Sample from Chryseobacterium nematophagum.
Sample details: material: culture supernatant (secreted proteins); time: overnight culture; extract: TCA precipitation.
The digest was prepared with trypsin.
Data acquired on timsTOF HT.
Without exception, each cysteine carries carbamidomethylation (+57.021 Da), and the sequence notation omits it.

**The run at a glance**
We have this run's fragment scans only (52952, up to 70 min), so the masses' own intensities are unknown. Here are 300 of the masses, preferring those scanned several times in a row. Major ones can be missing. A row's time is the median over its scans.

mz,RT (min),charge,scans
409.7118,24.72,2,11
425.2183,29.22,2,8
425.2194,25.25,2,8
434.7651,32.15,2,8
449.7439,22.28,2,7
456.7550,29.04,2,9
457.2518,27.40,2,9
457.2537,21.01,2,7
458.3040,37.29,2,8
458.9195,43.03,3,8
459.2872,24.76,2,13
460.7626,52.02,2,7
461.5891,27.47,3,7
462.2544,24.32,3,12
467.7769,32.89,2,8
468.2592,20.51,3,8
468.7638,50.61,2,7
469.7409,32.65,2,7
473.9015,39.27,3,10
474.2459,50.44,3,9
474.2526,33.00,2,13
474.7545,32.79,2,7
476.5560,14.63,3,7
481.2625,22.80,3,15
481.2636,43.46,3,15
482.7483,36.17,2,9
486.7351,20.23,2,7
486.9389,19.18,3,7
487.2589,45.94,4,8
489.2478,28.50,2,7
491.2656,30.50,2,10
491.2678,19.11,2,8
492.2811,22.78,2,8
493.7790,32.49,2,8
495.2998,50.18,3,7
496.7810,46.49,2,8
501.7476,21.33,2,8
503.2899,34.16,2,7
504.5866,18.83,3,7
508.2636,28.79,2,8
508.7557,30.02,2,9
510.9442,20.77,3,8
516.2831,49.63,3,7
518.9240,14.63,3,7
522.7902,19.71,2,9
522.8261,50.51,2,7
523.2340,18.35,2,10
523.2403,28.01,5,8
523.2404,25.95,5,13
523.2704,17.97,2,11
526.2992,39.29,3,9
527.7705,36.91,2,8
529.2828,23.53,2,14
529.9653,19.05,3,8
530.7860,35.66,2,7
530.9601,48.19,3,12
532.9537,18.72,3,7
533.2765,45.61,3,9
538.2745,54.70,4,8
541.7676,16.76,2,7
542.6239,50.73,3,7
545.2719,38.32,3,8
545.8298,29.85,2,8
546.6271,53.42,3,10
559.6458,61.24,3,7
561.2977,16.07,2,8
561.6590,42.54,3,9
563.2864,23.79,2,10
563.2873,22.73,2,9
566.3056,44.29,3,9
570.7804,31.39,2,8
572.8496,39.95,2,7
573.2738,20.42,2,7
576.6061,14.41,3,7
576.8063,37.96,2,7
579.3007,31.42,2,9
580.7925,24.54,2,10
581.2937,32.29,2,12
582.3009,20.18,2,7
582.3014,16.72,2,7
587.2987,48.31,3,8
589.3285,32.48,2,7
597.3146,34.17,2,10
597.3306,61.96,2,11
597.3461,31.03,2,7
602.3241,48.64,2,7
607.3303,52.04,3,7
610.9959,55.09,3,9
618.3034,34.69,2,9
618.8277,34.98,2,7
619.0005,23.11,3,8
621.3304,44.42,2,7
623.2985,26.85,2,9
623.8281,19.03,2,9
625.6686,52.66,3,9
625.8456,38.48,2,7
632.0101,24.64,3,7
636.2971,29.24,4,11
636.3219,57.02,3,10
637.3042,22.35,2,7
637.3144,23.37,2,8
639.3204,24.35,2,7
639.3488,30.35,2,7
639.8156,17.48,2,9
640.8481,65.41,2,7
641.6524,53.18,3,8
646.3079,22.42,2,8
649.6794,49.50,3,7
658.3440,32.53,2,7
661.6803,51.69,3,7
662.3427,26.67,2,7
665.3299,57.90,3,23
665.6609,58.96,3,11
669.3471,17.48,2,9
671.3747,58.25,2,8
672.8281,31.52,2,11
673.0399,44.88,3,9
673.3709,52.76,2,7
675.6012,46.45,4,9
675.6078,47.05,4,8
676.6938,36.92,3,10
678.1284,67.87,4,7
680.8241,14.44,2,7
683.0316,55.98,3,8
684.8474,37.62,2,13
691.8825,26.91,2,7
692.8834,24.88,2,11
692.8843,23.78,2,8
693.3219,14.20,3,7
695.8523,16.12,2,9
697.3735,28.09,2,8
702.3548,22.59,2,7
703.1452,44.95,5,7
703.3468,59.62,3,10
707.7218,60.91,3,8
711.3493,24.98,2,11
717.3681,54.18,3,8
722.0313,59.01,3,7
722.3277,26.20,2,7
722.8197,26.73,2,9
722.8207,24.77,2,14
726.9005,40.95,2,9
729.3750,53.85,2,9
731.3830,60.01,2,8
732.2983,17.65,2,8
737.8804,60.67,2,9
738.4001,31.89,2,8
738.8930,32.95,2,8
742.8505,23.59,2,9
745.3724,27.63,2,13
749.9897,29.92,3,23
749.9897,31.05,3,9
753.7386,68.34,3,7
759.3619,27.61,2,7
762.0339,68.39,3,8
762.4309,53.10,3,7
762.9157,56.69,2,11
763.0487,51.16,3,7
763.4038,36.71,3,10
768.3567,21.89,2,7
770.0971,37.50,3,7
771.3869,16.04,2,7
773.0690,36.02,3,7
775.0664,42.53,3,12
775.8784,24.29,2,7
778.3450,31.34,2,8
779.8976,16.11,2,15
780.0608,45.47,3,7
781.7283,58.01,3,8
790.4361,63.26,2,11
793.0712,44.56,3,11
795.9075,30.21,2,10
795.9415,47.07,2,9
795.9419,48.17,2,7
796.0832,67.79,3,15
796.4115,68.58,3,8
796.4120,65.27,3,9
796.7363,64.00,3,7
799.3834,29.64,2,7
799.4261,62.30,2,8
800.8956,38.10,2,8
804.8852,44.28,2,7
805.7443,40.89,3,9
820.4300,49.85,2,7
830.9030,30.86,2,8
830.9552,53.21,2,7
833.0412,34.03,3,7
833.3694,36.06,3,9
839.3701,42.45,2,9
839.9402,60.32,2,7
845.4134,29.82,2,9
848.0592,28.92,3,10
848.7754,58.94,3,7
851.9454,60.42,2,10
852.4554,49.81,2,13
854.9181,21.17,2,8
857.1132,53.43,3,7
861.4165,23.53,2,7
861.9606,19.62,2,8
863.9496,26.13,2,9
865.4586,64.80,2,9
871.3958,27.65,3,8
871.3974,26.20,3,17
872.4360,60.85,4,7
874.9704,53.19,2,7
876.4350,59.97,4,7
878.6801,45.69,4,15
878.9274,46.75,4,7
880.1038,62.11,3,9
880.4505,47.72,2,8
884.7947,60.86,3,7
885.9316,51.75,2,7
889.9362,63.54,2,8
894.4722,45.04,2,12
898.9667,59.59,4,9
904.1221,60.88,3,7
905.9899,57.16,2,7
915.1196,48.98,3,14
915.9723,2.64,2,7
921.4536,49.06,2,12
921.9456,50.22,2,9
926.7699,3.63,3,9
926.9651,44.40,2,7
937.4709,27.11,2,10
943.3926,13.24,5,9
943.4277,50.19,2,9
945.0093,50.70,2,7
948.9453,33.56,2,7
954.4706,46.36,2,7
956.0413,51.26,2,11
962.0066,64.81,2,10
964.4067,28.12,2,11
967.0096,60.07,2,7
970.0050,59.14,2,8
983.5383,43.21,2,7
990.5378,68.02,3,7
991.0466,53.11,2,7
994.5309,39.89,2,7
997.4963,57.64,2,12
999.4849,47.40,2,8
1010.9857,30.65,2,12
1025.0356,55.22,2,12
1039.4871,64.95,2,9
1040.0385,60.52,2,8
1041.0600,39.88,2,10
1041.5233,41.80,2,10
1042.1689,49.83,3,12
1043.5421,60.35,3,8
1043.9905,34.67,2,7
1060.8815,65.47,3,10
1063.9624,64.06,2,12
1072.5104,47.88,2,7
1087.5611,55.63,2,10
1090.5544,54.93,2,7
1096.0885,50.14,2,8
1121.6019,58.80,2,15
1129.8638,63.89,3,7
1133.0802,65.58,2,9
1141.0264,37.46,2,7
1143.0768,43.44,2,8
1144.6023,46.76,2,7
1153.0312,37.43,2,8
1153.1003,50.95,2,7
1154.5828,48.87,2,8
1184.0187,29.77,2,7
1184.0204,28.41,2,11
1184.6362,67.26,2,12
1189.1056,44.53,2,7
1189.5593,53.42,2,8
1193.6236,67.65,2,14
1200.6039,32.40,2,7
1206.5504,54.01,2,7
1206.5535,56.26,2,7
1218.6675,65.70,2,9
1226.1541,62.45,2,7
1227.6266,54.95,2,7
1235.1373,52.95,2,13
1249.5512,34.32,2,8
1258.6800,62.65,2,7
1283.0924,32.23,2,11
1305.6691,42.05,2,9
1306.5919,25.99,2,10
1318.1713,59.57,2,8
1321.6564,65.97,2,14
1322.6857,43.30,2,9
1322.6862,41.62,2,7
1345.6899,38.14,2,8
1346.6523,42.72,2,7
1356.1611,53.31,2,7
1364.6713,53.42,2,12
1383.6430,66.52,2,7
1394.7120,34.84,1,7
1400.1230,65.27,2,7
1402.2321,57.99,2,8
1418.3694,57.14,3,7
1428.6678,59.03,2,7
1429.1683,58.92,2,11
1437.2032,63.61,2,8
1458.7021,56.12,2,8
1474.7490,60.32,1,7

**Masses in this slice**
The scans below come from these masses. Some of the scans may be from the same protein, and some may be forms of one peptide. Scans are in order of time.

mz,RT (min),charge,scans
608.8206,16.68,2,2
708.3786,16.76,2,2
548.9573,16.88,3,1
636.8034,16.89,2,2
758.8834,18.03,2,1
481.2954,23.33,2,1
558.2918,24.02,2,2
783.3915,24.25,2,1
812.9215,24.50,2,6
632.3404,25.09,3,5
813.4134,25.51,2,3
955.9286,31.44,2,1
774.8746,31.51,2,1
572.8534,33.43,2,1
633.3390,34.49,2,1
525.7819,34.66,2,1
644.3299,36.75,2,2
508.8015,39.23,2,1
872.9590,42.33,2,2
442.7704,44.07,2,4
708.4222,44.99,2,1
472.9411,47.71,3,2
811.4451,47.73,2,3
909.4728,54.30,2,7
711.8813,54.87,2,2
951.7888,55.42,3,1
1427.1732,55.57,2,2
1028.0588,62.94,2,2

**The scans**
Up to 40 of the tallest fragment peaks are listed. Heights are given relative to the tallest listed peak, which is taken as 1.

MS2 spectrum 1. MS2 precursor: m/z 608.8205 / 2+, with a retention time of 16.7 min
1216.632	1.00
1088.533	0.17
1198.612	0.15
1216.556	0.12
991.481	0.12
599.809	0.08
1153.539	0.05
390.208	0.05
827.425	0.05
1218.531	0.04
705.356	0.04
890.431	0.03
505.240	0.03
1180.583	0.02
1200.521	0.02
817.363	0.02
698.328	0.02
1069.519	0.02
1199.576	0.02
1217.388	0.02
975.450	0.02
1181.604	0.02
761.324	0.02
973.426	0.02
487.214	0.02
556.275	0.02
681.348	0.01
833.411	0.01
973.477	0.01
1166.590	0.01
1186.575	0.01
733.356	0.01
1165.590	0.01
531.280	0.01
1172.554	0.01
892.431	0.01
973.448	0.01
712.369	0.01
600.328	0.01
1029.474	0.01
Best hit: KPTGQSLN[Deamidated]GSAR
Certainty: 99%
Source protein: TonB-dependent siderophore receptor (D1632_01600, A0A3M7LGN4)
Fragment annotation: 390.208 y4; 505.240 y5; 599.809 precursor-H2O++; 705.356 y7; 827.425 b8; 833.411 y8; 890.431 y9; 973.477 y10-H2O; 991.481 y10; 1088.533 y11; 1216.632 precursor

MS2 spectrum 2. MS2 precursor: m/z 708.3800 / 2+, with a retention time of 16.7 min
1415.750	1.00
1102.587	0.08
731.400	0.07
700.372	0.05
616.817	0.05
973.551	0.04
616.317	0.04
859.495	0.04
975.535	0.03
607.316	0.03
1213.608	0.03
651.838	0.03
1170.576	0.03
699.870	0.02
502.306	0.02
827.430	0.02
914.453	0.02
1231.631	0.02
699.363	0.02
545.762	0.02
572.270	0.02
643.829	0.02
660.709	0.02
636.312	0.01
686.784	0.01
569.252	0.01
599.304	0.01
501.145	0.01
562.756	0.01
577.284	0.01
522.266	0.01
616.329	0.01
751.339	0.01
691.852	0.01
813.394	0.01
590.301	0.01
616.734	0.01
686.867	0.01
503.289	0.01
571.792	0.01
Best hit: LAEQ[Deamidated]NKTQQQVK
Certainty: 98%
Source protein: Type IV secretion system putative lipoprotein virB7 (bamD, A0A3M7LGD4)
Fragment annotation: 502.306 y4; 577.284 b10-NH3++; 607.316 y10-H2O++; 616.317 y10++; 616.817 y10++ iso1; 651.838 y11++; 699.363 precursor-H2O++; 699.870 precursor-NH3++; 731.400 y6; 859.495 y7; 914.453 b8; 973.551 y8; 1102.587 y9; 1170.576 b10; 1213.608 y10-H2O; 1231.631 y10; 1415.750 precursor

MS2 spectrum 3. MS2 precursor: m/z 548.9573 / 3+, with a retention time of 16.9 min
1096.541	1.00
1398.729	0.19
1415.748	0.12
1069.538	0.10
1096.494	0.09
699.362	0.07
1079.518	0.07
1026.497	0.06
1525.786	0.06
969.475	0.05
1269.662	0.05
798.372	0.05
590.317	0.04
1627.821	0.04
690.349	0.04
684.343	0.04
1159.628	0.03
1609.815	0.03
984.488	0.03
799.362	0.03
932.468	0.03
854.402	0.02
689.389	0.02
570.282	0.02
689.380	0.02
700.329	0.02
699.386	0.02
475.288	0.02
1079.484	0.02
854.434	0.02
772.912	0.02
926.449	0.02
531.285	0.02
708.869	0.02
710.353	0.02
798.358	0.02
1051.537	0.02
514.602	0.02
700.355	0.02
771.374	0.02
Best hit: TQQQVKDQVDAEKK
Certainty: 90%
Source protein: Type IV secretion system putative lipoprotein virB7 (bamD, A0A3M7LGD4)
Fragment annotation: 475.288 y4; 590.317 y5; 689.380 y6; 932.468 y8; 1159.628 y10; 1398.729 y12-NH3; 1415.748 y12; 1525.786 y13-H2O

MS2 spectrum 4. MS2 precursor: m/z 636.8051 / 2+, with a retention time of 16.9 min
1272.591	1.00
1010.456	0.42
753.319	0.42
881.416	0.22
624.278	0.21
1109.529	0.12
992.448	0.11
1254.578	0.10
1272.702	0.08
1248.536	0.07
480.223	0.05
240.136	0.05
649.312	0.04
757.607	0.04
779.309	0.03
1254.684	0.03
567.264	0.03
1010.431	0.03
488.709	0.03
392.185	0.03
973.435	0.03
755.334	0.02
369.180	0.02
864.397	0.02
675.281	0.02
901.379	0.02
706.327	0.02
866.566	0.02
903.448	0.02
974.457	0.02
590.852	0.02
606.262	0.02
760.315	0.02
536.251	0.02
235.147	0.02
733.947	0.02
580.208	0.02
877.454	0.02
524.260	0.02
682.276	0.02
Best hit: YVEKEGSSSMR
Certainty: 99%
Source protein: TonB-dependent siderophore receptor (D1632_01600, A0A3M7LGN4)
Fragment annotation: 235.147 a2; 392.185 b3; 480.223 y4; 567.264 y5; 606.262 y6-H2O; 624.278 y6; 649.312 b5; 753.319 y7; 864.397 y8-NH3; 881.416 y8; 992.448 y9-H2O; 1010.456 y9; 1109.529 y10; 1272.591 precursor

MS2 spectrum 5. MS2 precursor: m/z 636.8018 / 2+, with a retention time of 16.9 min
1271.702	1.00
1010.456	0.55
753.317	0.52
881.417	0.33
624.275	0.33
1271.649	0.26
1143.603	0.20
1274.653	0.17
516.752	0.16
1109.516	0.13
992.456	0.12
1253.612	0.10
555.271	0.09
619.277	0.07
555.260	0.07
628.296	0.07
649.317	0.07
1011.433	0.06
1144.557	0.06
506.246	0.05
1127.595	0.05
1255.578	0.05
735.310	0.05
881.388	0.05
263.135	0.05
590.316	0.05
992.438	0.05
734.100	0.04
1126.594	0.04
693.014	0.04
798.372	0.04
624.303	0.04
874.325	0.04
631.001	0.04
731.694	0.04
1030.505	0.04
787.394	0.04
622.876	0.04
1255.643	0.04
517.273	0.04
Same precursor as scan 4 and at about the same time. The peaks in common include that scan's b5, y6, y7, y8, y9 and y10.
Best hit: YVEKEGSSSMR
Certainty: 99%
Source protein: TonB-dependent siderophore receptor (D1632_01600, A0A3M7LGN4)
Fragment annotation: 263.135 b2; 555.271 y10++; 624.275 y6; 628.296 precursor-NH3++; 649.317 b5; 735.310 y7-H2O; 753.317 y7; 881.417 y8; 992.438 y9-H2O; 1010.456 y9; 1109.516 y10

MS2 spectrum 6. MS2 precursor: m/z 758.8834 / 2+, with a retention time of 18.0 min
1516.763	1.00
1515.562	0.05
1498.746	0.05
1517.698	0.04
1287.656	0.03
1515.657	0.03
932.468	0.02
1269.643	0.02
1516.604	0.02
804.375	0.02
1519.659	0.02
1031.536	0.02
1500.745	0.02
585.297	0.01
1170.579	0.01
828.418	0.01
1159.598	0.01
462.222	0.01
Against scan 3, this peptide measures about 128.10 Da lighter. Moved by the same mass: that scan's y5 to 462.222 (y4 here), y8 to 804.375 (y7 here), y10 to 1031.536 (y9 here), y12 to 1287.656 (y11 here).
Best hit: TQQQVKDQVDAEK
Certainty: 90%
Source protein: Type IV secretion system putative lipoprotein virB7 (bamD, A0A3M7LGD4)
Fragment annotation: 462.222 y4; 585.297 b5; 804.375 y7; 828.418 b7; 932.468 y8; 1031.536 y9; 1159.598 y10; 1170.579 b10; 1269.643 y11-H2O; 1287.656 y11; 1516.763 precursor

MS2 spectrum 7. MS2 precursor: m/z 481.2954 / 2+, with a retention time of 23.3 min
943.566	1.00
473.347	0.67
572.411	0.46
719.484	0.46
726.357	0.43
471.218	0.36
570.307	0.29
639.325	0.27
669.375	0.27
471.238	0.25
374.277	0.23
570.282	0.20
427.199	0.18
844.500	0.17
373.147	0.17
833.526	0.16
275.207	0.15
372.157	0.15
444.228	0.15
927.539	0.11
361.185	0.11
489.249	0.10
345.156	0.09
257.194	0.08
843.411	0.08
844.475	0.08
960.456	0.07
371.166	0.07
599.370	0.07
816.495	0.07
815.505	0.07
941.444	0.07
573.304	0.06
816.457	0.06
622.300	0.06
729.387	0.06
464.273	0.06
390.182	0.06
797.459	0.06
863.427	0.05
Best hit: QNFVVVKK
Certainty: 99%
Source protein: Type IV secretion system putative lipoprotein virB7 (bamD, A0A3M7LGD4)
Fragment annotation: 275.207 y2; 361.185 NFV internal; 373.147 b3-NH3; 374.277 y3; 390.182 b3; 471.238 b4-H2O; 473.347 y4; 489.249 b4; 570.307 b5-H2O; 572.411 y5; 669.375 b6-H2O; 719.484 y6; 797.459 b7-H2O; 816.495 y7-NH3; 833.526 y7

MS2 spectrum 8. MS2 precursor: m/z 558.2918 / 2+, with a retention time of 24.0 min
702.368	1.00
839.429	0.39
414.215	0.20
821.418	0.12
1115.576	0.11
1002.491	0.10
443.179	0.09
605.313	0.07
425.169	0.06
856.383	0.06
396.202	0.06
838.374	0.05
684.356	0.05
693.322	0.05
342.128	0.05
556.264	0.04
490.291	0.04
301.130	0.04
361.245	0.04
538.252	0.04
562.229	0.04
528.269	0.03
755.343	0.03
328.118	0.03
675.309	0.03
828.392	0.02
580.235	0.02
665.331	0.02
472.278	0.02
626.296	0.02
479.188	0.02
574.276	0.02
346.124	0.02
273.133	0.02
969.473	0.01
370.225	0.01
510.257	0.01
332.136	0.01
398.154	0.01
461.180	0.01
Best hit: IYHPDETLK
Certainty: 99%
Source protein: Uncharacterized protein (D1631_02955, A0A3M7LFL7)
Fragment annotation: 273.133 YH-CO internal; 301.130 YH internal; 346.124 DET internal; 361.245 y3; 396.202 b3-H2O; 414.215 b3; 443.179 PDET internal; 472.278 y4-H2O; 479.188 HPDE internal; 490.291 y4; 556.264 PDETL internal; 605.313 y5; 626.296 b5; 684.356 y6-H2O; 702.368 y6; 755.343 b6; 821.418 y7-H2O; 828.392 a7; 838.374 b7-H2O; 839.429 y7; 856.383 b7; 969.473 b8; 1002.491 y8; 1115.576 precursor

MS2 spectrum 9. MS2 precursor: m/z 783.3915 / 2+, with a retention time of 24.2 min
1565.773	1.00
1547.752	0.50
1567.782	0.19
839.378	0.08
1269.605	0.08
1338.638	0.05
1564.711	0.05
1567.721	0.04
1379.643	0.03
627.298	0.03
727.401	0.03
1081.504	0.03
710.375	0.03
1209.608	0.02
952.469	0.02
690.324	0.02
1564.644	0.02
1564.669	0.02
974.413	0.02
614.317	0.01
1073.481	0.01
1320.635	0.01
Best hit: QVEKELPDTEYSK
Certainty: 90%
Source protein: Type IV secretion system putative lipoprotein virB7 (bamD, A0A3M7LGD4)
Fragment annotation: 614.317 b5; 627.298 y5; 710.375 b6-NH3; 727.401 b6; 839.378 y7; 952.469 y8; 1081.504 y9; 1209.608 y10; 1320.635 y11-H2O; 1338.638 y11; 1565.773 precursor

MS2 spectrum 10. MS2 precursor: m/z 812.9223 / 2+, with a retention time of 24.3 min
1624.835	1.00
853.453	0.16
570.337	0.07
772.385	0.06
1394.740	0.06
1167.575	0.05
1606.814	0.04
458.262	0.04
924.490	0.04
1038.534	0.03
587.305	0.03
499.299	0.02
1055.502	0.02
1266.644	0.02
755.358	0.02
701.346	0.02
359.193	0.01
Best hit: TEKVENAPADAPNIR
Certainty: 99%
Source protein: DUF4377 domain-containing protein (D1632_13640, A0A3M7LC77)
Fragment annotation: 359.193 b3; 458.262 b4; 499.299 y4; 570.337 y5; 587.305 b5; 701.346 b6; 755.358 b7-NH3; 772.385 b7; 853.453 y8; 924.490 y9; 1038.534 y10; 1055.502 b10; 1167.575 y11; 1266.644 y12; 1394.740 y13; 1624.835 precursor

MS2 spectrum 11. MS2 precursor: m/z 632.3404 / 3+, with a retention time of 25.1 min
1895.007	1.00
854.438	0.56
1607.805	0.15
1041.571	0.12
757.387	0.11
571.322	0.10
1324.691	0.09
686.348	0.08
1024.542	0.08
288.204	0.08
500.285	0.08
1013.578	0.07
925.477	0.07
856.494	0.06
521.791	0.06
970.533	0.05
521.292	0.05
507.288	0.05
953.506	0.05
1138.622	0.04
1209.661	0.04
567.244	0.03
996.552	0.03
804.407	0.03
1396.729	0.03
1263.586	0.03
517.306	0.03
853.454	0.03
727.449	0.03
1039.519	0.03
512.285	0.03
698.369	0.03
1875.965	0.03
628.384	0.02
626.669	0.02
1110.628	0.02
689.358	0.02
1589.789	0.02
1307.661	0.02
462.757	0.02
Best hit: IRTEKVENAPADAPN[Deamidated]IR
Certainty: 99%
Source protein: DUF4377 domain-containing protein (D1632_13640, A0A3M7LC77)
Fragment annotation: 288.204 y2; 500.285 b4; 512.285 b9-H2O++; 521.292 b9++; 521.791 b9++ iso1; 567.244 PADAPN[Deamidated] internal; 571.322 y5; 626.669 precursor-NH3+++; 628.384 b5; 686.348 y6; 689.358 b13-H2O++; 698.369 b13++; 727.449 b6; 757.387 y7; 804.407 b15++; 854.438 y8; 856.494 b7; 925.477 y9; 953.506 b8-NH3; 970.533 b8; 1013.578 a9; 1024.542 b9-NH3; 1039.519 y10; 1041.571 b9; 1110.628 a10; 1138.622 b10; 1209.661 b11; 1307.661 b12-NH3; 1324.691 b12; 1589.789 b15-H2O; 1607.805 b15; 1895.007 precursor

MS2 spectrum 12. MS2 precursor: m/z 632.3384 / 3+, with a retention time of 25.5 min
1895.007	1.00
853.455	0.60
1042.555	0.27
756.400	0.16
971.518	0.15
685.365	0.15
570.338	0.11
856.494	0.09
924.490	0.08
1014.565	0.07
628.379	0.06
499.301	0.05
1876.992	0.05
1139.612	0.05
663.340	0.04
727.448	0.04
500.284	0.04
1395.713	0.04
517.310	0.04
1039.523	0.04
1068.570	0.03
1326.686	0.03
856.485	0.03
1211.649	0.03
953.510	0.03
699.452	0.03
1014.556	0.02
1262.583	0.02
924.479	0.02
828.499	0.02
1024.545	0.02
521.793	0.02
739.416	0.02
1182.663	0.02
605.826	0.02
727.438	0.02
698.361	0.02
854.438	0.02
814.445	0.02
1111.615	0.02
Same precursor as scan 11 and at about the same time. A modification may sit on another residue here, which would move the fragments between the two sites. Recurring here: scan 11's b4, b5, b6, b7 and y10.
Best hit: IRTEKVEN[Deamidated]APADAPNIR
Certainty: 99%
Source protein: DUF4377 domain-containing protein (D1632_13640, A0A3M7LC77)
Fragment annotation: 499.301 y4; 500.284 b4; 570.338 y5; 605.826 b11++; 628.379 b5; 663.340 b12++; 685.365 y6; 698.361 y13++; 699.452 a6; 727.448 b6; 756.400 y7; 828.499 a7; 853.455 y8; 856.485 b7; 924.490 y9; 953.510 b8-H2O; 971.518 b8; 1014.556 a9; 1024.545 b9-H2O; 1039.523 y10; 1042.555 b9; 1111.615 a10; 1139.612 b10; 1395.713 y13; 1895.007 precursor

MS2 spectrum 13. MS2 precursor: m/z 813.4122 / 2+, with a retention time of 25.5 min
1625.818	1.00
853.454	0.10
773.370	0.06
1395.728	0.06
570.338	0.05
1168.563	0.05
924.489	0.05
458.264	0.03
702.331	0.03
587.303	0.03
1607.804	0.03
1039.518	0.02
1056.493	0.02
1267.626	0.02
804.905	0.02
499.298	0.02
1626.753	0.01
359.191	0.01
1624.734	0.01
Compared with scan 10, this peptide measures about 0.98 Da heavier. Recurring here: that scan's b3, b4, b5, y4, y5, y8 and y9. Shifted by that mass: that scan's b6 to 702.331, b7 to 773.370, b10 to 1056.493, y10 to 1039.518, y11 to 1168.563.
Best hit: TEKVEN[Deamidated]APADAPNIR
Certainty: 99%
Source protein: DUF4377 domain-containing protein (D1632_13640, A0A3M7LC77)
Fragment annotation: 359.191 b3; 458.264 b4; 499.298 y4; 570.338 y5; 587.303 b5; 702.331 b6; 773.370 b7; 804.905 precursor-NH3++; 853.454 y8; 924.489 y9; 1039.518 y10; 1056.493 b10; 1168.563 y11; 1267.626 y12; 1395.728 y13; 1625.818 precursor

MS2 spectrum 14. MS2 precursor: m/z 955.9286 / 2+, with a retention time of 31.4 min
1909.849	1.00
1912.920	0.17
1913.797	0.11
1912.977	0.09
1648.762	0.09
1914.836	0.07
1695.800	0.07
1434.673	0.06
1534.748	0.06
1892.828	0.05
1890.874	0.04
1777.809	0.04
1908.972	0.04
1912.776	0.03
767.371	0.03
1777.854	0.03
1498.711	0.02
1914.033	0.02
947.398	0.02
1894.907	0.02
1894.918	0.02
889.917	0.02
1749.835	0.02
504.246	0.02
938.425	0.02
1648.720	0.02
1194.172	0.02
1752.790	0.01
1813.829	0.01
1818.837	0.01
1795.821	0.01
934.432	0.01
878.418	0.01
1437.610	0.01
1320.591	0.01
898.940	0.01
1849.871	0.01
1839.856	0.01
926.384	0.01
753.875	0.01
Best hit: LKCEFRQDDIEVDED
Certainty: 90%
Source protein: Uncharacterized protein (D1631_02955, A0A3M7LFL7)
Fragment annotation: 767.371 b12++; 947.398 precursor-NH3++; 1434.673 b11; 1648.762 b13; 1777.809 b14

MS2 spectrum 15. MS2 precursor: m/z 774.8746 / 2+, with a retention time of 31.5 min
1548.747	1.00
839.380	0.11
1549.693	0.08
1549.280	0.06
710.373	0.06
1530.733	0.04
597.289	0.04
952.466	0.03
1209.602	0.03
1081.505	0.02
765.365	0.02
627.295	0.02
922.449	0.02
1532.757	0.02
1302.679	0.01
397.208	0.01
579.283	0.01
Compared with scan 9, the neutral mass is about 17.03 Da lighter. Shared peaks include that scan's y5, y7, y8, y9 and y10. Moved by the same mass: scan 9's b5 to 597.289, b6 to 710.373.
Best hit: [Gln->pyro-Glu]-QVEKELPDTEYSK
Certainty: 99%
Source protein: Type IV secretion system putative lipoprotein virB7 (bamD, A0A3M7LGD4)
Fragment annotation: 397.208 y3; 579.283 b5-H2O; 597.289 b5; 627.295 y5; 710.373 b6; 839.380 y7; 922.449 b8; 952.466 y8; 1081.505 y9; 1209.602 y10; 1548.747 precursor

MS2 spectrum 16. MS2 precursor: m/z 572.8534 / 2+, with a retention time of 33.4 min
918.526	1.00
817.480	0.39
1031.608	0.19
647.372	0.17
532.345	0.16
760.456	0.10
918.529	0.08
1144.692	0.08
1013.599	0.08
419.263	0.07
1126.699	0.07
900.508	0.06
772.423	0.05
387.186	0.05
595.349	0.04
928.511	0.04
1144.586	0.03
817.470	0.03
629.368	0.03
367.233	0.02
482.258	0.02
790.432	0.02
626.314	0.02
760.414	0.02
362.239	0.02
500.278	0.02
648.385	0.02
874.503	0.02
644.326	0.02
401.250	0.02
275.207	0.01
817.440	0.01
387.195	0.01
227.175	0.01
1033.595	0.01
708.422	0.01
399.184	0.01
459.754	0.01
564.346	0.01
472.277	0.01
Best hit: ILTGLDLGSKK
Certainty: 99%
Source protein: TonB-dependent siderophore receptor (D1632_01600, A0A3M7LGN4)
Fragment annotation: 227.175 b2; 275.207 y2; 362.239 y3; 367.233 b4-H2O; 387.186 TGLD internal; 401.250 y4-H2O; 419.263 y4; 532.345 y5; 595.349 b6-H2O; 629.368 y6-H2O; 647.372 y6; 708.422 b7-H2O; 760.456 y7; 817.480 y8; 900.508 y9-H2O; 918.526 y9; 1013.599 y10-H2O; 1031.608 y10; 1144.692 precursor

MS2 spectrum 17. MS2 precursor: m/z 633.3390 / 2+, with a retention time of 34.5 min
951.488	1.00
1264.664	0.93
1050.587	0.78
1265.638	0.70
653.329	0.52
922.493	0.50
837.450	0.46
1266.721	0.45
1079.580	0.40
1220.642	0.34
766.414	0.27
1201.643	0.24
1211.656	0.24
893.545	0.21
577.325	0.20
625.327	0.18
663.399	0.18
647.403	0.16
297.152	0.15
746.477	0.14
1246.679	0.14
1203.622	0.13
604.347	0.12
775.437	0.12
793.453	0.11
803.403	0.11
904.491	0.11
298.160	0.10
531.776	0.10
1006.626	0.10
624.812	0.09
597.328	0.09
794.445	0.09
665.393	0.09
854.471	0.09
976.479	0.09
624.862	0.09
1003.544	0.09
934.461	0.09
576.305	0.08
Best hit: WKNALSLYDR
Certainty: 99%
Source protein: Type IV secretion system putative lipoprotein virB7 (bamD, A0A3M7LGD4)
Fragment annotation: 298.160 b2-NH3; 531.776 y9-NH3++; 653.329 y5; 766.414 y6; 837.450 y7; 934.461 y8-NH3; 951.488 y8; 1079.580 y9

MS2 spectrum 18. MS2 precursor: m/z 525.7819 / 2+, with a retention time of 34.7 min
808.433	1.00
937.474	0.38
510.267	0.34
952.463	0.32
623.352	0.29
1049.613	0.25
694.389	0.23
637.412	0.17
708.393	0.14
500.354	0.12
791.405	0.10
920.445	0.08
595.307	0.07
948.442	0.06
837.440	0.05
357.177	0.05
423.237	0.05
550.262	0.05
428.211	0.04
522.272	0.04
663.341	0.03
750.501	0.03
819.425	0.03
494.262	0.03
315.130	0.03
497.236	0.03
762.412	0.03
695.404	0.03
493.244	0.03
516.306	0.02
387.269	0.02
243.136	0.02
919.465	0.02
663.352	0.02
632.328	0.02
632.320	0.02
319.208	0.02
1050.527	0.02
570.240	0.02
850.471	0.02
Best hit: IENALSFTR
Certainty: 99%
Source protein: Type IV secretion system putative lipoprotein virB7 (bamD, A0A3M7LGD4)
Fragment annotation: 243.136 b2; 315.130 ENA internal; 357.177 b3; 423.237 y3; 428.211 b4; 493.244 y4-NH3; 510.267 y4; 623.352 y5; 694.389 y6; 791.405 y7-NH3; 808.433 y7; 919.465 y8-H2O; 920.445 y8-NH3; 937.474 y8

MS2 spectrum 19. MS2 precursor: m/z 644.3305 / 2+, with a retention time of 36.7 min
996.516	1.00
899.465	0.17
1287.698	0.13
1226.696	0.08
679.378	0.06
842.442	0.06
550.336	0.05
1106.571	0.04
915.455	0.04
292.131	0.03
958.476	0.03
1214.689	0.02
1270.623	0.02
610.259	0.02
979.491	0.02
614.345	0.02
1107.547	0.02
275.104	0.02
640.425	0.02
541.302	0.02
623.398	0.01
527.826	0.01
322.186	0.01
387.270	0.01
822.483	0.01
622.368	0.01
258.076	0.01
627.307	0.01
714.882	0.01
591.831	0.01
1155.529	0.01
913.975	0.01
Best hit: YQPGYEYVLR
Certainty: 99%
Source protein: DUF4377 domain-containing protein (D1632_13640, A0A3M7LC77)
Fragment annotation: 275.104 b2-NH3; 292.131 b2; 387.270 y3; 550.336 y4; 679.378 y5; 842.442 y6; 899.465 y7; 979.491 y8-NH3; 996.516 y8; 1106.571 y9-H2O; 1107.547 y9-NH3

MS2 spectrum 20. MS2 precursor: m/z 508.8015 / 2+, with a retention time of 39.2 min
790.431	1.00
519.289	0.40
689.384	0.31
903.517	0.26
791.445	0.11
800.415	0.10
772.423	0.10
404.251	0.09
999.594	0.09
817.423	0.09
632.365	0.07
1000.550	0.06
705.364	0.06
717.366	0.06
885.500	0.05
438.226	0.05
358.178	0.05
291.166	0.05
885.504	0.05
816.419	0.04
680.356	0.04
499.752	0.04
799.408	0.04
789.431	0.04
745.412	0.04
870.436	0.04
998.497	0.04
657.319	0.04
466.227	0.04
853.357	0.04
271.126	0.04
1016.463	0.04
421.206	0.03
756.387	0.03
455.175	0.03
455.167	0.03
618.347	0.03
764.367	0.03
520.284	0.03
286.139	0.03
Against scan 16, the neutral mass is about 128.10 Da lighter. Shifted by that mass: scan 16's y4 to 291.166 (y3 here), y5 to 404.251 (y4 here), y7 to 632.365 (y6 here), y8 to 689.384 (y7 here), y9 to 790.431 (y8 here).
Best hit: ILTGLDLGSK
Certainty: 99%
Source protein: TonB-dependent siderophore receptor (D1632_01600, A0A3M7LGN4)
Fragment annotation: 286.139 GLD internal; 291.166 y3; 404.251 y4; 632.365 y6; 689.384 y7; 772.423 y8-H2O; 790.431 y8; 885.504 y9-H2O; 903.517 y9

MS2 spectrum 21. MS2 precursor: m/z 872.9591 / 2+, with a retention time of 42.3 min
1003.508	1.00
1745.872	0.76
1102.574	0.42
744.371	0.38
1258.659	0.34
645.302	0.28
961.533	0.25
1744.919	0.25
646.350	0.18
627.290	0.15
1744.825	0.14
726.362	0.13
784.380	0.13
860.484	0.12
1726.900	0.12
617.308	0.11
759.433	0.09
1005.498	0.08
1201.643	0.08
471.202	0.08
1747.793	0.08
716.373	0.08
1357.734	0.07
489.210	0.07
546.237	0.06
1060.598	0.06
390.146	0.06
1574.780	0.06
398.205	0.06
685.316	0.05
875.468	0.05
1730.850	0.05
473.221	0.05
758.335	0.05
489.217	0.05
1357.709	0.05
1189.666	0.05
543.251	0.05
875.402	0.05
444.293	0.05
Best hit: ALEDQQVTTLSDGVLR
Certainty: 90%
Source protein: TonB-dependent siderophore receptor (D1632_01600, A0A3M7LGN4)
Fragment annotation: 444.293 y4; 646.350 y6; 685.316 b6; 716.373 y13++; 759.433 y7; 784.380 b7; 860.484 y8; 961.533 y9; 1060.598 y10

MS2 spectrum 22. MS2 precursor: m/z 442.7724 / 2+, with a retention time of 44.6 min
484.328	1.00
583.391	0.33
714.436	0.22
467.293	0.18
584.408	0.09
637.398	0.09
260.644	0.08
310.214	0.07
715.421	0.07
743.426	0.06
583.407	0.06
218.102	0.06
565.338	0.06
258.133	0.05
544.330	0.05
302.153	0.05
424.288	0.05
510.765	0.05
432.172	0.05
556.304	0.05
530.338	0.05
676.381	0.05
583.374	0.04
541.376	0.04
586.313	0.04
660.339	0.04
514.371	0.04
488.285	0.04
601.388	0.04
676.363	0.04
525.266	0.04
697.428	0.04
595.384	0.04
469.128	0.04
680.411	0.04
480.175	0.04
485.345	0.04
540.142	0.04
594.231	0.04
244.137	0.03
Best hit: GLMVPVLR
Certainty: 90%
Source protein: Dihydrolipoyllysine-residue succinyltransferase component of 2-oxoglutarate dehydrogenase complex (D1632_12020, A0A3M7L6J6)
Fragment annotation: 302.153 b3; 310.214 PVL internal; 467.293 y4-NH3; 484.328 y4; 583.391 y5; 714.436 y6

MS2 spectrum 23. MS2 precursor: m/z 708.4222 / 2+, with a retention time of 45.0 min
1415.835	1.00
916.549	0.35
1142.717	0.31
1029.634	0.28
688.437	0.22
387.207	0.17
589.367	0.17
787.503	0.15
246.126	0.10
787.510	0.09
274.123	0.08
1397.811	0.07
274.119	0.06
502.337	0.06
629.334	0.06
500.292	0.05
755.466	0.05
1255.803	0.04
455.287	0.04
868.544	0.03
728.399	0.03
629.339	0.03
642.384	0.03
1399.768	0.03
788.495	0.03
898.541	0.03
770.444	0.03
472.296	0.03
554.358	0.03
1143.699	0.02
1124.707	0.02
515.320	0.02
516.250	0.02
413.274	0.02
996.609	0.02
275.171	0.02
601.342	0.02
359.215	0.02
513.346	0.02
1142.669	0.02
Best hit: CILLEVVSKVQK
Certainty: 99%
Source protein: DUF4377 domain-containing protein (D1632_13640, A0A3M7LC77)
Fragment annotation: 246.126 a2; 274.123 b2; 275.171 y2; 359.215 a3; 387.207 b3; 455.287 LLEV internal; 472.296 a4; 500.292 b4; 502.337 y4; 515.320 y9++; 589.367 y5; 601.342 a5; 629.334 b5; 688.437 y6; 728.399 b6; 787.503 y7; 898.541 y8-H2O; 916.549 y8; 1029.634 y9; 1124.707 y10-H2O; 1142.717 y10; 1255.803 y11; 1415.835 precursor

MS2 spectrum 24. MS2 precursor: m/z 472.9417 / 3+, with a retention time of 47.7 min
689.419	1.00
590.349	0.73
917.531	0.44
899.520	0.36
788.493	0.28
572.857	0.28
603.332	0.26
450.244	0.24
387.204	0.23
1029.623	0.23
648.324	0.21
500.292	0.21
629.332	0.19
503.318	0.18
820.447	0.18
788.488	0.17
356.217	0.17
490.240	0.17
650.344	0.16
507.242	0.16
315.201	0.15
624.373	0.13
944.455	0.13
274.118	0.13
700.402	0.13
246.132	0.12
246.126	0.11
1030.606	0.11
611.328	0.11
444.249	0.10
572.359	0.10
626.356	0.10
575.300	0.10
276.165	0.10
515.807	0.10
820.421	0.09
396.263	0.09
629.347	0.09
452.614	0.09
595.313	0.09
Compared with scan 23, the neutral mass is about 0.97 Da heavier. Recurring here: scan 23's b2, b3, b4 and b5. Moved by the same mass: scan 23's y4 to 503.318, y5 to 590.349, y6 to 689.419, y7 to 788.488, y8 to 917.531.
Best hit: CILLEVVSKVQ[Deamidated]K
Certainty: 95%
Source protein: DUF4377 domain-containing protein (D1632_13640, A0A3M7LC77)
Fragment annotation: 246.126 a2; 274.118 b2; 315.201 VSK internal; 356.217 LLE internal; 387.204 b3; 500.292 b4; 503.318 y4; 515.807 y9++; 572.359 y10++; 590.349 y5; 611.328 b5-H2O; 629.332 b5; 689.419 y6; 788.488 y7; 899.520 y8-H2O; 917.531 y8; 1030.606 y9

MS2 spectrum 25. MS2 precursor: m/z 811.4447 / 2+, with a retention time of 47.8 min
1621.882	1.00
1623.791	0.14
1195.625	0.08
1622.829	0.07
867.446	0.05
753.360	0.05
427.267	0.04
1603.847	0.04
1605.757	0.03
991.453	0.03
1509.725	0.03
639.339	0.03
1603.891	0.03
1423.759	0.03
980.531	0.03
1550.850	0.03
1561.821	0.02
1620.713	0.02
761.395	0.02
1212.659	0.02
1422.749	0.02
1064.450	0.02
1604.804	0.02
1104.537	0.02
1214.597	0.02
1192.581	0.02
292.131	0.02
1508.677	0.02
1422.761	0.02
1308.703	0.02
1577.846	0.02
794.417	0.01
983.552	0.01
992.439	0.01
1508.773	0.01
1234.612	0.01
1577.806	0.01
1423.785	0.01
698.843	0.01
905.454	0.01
Best hit: AKNISQLIDELSYK
Certainty: 90%
Source protein: Type IV secretion system putative lipoprotein virB7 (bamD, A0A3M7LGD4)
Fragment annotation: 427.267 b4; 639.339 y5; 867.446 y7; 980.531 y8; 983.552 b9; 1195.625 y10; 1308.703 y11; 1422.749 y12; 1423.759 y12 iso1; 1550.850 y13; 1621.882 precursor

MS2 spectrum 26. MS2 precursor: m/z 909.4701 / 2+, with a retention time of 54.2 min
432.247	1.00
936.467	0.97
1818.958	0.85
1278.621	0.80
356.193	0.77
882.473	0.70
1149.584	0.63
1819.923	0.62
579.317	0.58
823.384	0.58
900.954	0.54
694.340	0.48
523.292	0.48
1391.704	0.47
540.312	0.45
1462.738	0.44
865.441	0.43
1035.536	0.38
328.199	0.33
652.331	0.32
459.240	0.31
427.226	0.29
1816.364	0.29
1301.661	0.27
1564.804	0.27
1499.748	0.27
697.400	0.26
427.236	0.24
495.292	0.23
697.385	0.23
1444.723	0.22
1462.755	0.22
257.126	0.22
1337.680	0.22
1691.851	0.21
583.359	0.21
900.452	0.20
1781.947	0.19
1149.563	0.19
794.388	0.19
Best hit: AANVALENVLEDFPSTK
Certainty: 99%
Source protein: Type IV secretion system putative lipoprotein virB7 (bamD, A0A3M7LGD4)
Fragment annotation: 257.126 b3; 328.199 a4; 356.193 b4; 427.226 b5; 432.247 y4; 523.292 b6-NH3; 540.312 b6; 579.317 y5; 652.331 b7-NH3; 694.340 y6; 823.384 y7; 865.441 b9-NH3; 882.473 b9; 900.452 precursor-H2O++; 900.954 precursor-NH3++; 936.467 y8; 1035.536 y9; 1149.584 y10; 1278.621 y11; 1391.704 y12; 1444.723 y13-H2O; 1462.738 y13

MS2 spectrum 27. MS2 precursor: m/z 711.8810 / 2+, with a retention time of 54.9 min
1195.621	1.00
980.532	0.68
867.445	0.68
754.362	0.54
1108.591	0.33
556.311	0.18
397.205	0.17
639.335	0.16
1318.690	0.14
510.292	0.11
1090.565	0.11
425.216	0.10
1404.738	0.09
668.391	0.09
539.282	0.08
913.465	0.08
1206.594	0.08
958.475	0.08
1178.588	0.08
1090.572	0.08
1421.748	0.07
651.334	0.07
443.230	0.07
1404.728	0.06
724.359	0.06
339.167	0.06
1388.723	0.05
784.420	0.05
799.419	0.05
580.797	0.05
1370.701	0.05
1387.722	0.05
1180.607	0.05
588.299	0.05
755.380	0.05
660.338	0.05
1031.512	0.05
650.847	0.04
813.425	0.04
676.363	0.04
Against scan 25, the neutral mass is about 199.13 Da lighter. Recurring here: scan 25's y5, y7, y8 and y10. Shifted by that mass: scan 25's b9 to 784.420 (b7 here).
Best hit: NISQLIDELSYK
Certainty: 99%
Source protein: Type IV secretion system putative lipoprotein virB7 (bamD, A0A3M7LGD4)
Fragment annotation: 397.205 y3; 425.216 b4-H2O; 443.230 b4; 510.292 y4; 539.282 b5-NH3; 556.311 b5; 639.335 y5; 754.362 y6; 784.420 b7; 867.445 y7; 913.465 b8; 980.532 y8; 1090.572 y9-H2O; 1108.591 y9; 1178.588 y10-NH3; 1195.621 y10

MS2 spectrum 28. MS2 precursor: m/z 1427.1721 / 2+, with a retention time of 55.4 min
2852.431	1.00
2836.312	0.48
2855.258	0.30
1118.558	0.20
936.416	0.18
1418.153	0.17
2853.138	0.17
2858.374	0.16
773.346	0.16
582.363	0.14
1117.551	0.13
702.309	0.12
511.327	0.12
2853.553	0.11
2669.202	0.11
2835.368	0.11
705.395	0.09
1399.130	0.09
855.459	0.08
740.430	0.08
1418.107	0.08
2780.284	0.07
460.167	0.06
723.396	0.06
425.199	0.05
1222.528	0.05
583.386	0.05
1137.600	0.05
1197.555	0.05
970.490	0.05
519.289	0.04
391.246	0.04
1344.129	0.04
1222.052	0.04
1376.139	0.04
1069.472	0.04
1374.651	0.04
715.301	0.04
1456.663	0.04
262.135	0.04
Best hit: LANLVAGTDDFPNVGFNTAYANYYDK
Certainty: 99%
Source protein: Type IV secretion system putative lipoprotein virB7 (bamD, A0A3M7LGD4)
Fragment annotation: 262.135 y2; 425.199 y3; 511.327 b5; 582.363 b6; 702.309 y5; 723.396 b8-NH3; 740.430 b8; 773.346 y6; 855.459 b9; 936.416 y7; 970.490 b10; 1117.551 b11; 1197.555 b12-NH3; 1222.528 y10; 1418.153 precursor-H2O++; 2669.202 y24

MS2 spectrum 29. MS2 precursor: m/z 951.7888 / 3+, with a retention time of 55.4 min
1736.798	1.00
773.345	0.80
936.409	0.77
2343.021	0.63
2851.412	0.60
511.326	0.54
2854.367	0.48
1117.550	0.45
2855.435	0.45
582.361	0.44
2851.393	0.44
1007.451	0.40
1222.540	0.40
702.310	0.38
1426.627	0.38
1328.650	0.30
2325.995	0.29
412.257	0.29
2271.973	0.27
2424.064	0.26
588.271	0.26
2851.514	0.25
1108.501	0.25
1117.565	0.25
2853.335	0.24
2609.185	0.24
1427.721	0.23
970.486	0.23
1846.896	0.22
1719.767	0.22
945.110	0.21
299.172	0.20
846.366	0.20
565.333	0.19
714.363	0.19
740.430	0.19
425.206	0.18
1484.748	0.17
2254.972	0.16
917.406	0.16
The same neutral mass as scan 28, in a different charge state and at about the same time. Shared peaks include scan 28's b8, b10, b11, y3, y5, y6, y7 and y10.
Best hit: LANLVAGTDDFPNVGFNTAYANYYDK
Certainty: 99%
Source protein: Type IV secretion system putative lipoprotein virB7 (bamD, A0A3M7LGD4)
Fragment annotation: 299.172 b3; 412.257 b4; 425.206 y3; 511.326 b5; 565.333 b6-NH3; 582.361 b6; 588.271 y4; 702.310 y5; 740.430 b8; 773.345 y6; 936.409 y7; 970.486 b10; 1007.451 y8; 1108.501 y9; 1117.550 b11; 1222.540 y10; 1328.650 b13; 1426.627 y12; 1427.721 b14; 1484.748 b15; 1719.767 y15-NH3; 1736.798 y15; 1846.896 b18; 2254.972 y20-NH3; 2271.973 y20; 2325.995 y21-NH3; 2343.021 y21; 2424.064 y22-H2O; 2853.335 precursor

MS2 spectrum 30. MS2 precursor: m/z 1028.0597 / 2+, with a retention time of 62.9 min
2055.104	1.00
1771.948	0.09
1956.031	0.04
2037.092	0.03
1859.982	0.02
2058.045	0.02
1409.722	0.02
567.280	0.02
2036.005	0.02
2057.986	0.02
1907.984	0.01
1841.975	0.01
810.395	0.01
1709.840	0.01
Best hit: VPSPGESITEVEIATWLVK
Certainty: 60%
Alternative assignments: another sequence or form 40%
Source protein: Dihydrolipoyllysine-residue succinyltransferase component of 2-oxoglutarate dehydrogenase complex (D1632_12020, A0A3M7L6J6), if the peptide is right
Fragment annotation: 567.280 b6; 1409.722 b14; 1771.948 y16; 1841.975 y17-NH3; 1956.031 y18; 2055.104 precursor

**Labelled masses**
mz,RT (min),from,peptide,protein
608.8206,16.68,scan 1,KPTGQSLN[Deamidated]GSAR,TonB-dependent siderophore receptor (A0A3M7LGN4)
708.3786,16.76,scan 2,LAEQ[Deamidated]NKTQQQVK,bamD
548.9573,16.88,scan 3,TQQQVKDQVDAEKK,bamD
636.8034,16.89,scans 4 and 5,YVEKEGSSSMR,TonB-dependent siderophore receptor (A0A3M7LGN4)
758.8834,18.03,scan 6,TQQQVKDQVDAEK,bamD
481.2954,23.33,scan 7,QNFVVVKK,bamD
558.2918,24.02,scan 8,IYHPDETLK,Uncharacterized protein (A0A3M7LFL7)
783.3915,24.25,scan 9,QVEKELPDTEYSK,bamD
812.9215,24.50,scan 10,TEKVENAPADAPNIR,DUF4377 domain-containing protein (A0A3M7LC77)
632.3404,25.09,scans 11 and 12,IRTEKVEN[Deamidated]APADAPNIR,DUF4377 domain-containing protein (A0A3M7LC77)
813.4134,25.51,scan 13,TEKVEN[Deamidated]APADAPNIR,DUF4377 domain-containing protein (A0A3M7LC77)
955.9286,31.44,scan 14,LKCEFRQDDIEVDED,Uncharacterized protein (A0A3M7LFL7)
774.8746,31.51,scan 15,[Gln->pyro-Glu]-QVEKELPDTEYSK,bamD
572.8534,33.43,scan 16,ILTGLDLGSKK,TonB-dependent siderophore receptor (A0A3M7LGN4)
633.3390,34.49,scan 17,WKNALSLYDR,bamD
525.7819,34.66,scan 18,IENALSFTR,bamD
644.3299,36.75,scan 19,YQPGYEYVLR,DUF4377 domain-containing protein (A0A3M7LC77)
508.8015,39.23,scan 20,ILTGLDLGSK,TonB-dependent siderophore receptor (A0A3M7LGN4)
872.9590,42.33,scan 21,ALEDQQVTTLSDGVLR,TonB-dependent siderophore receptor (A0A3M7LGN4)
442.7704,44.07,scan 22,GLMVPVLR,Dihydrolipoyllysine-residue succinyltransferase component of 2-oxoglutarate dehydrogenase complex (A0A3M7L6J6)
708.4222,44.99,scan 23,CILLEVVSKVQK,DUF4377 domain-containing protein (A0A3M7LC77)
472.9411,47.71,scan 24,CILLEVVSKVQ[Deamidated]K,DUF4377 domain-containing protein (A0A3M7LC77)
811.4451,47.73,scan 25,AKNISQLIDELSYK,bamD
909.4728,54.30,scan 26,AANVALENVLEDFPSTK,bamD
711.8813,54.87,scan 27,NISQLIDELSYK,bamD
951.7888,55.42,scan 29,LANLVAGTDDFPNVGFNTAYANYYDK,bamD
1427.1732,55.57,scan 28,LANLVAGTDDFPNVGFNTAYANYYDK,bamD
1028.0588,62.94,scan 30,VPSPGESITEVEIATWLVK (uncertain),"Dihydrolipoyllysine-residue succinyltransferase component of 2-oxoglutarate dehydrogenase complex (A0A3M7L6J6), if the peptide is right"

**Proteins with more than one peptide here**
- Scans 1, 4, 5, 16, 20 and 21: 5 peptides of TonB-dependent siderophore receptor (D1632_01600, A0A3M7LGN4). These scans cover residues 42-52, 71-86, 163-174 and 359-369 of its 712 residues.
- Scans 2, 3, 6, 7, 9, 15, 17, 18, 25, 26, 27, 28 and 29: 11 peptides of Type IV secretion system putative lipoprotein virB7 (bamD, A0A3M7LGD4). These scans cover residues 46-81, 148-161, 181-197, 226-247, 261-268 and 288-307 of its 331 residues.
- Scans 8 and 14: 2 peptides of Uncharacterized protein (D1631_02955, A0A3M7LFL7). These scans cover residues 7-15 and 139-153 of its 153 residues.
- Scans 10, 11, 12, 13, 19, 23 and 24: 4 peptides of DUF4377 domain-containing protein (D1632_13640, A0A3M7LC77). These scans cover residues 33-71 of its 71 residues.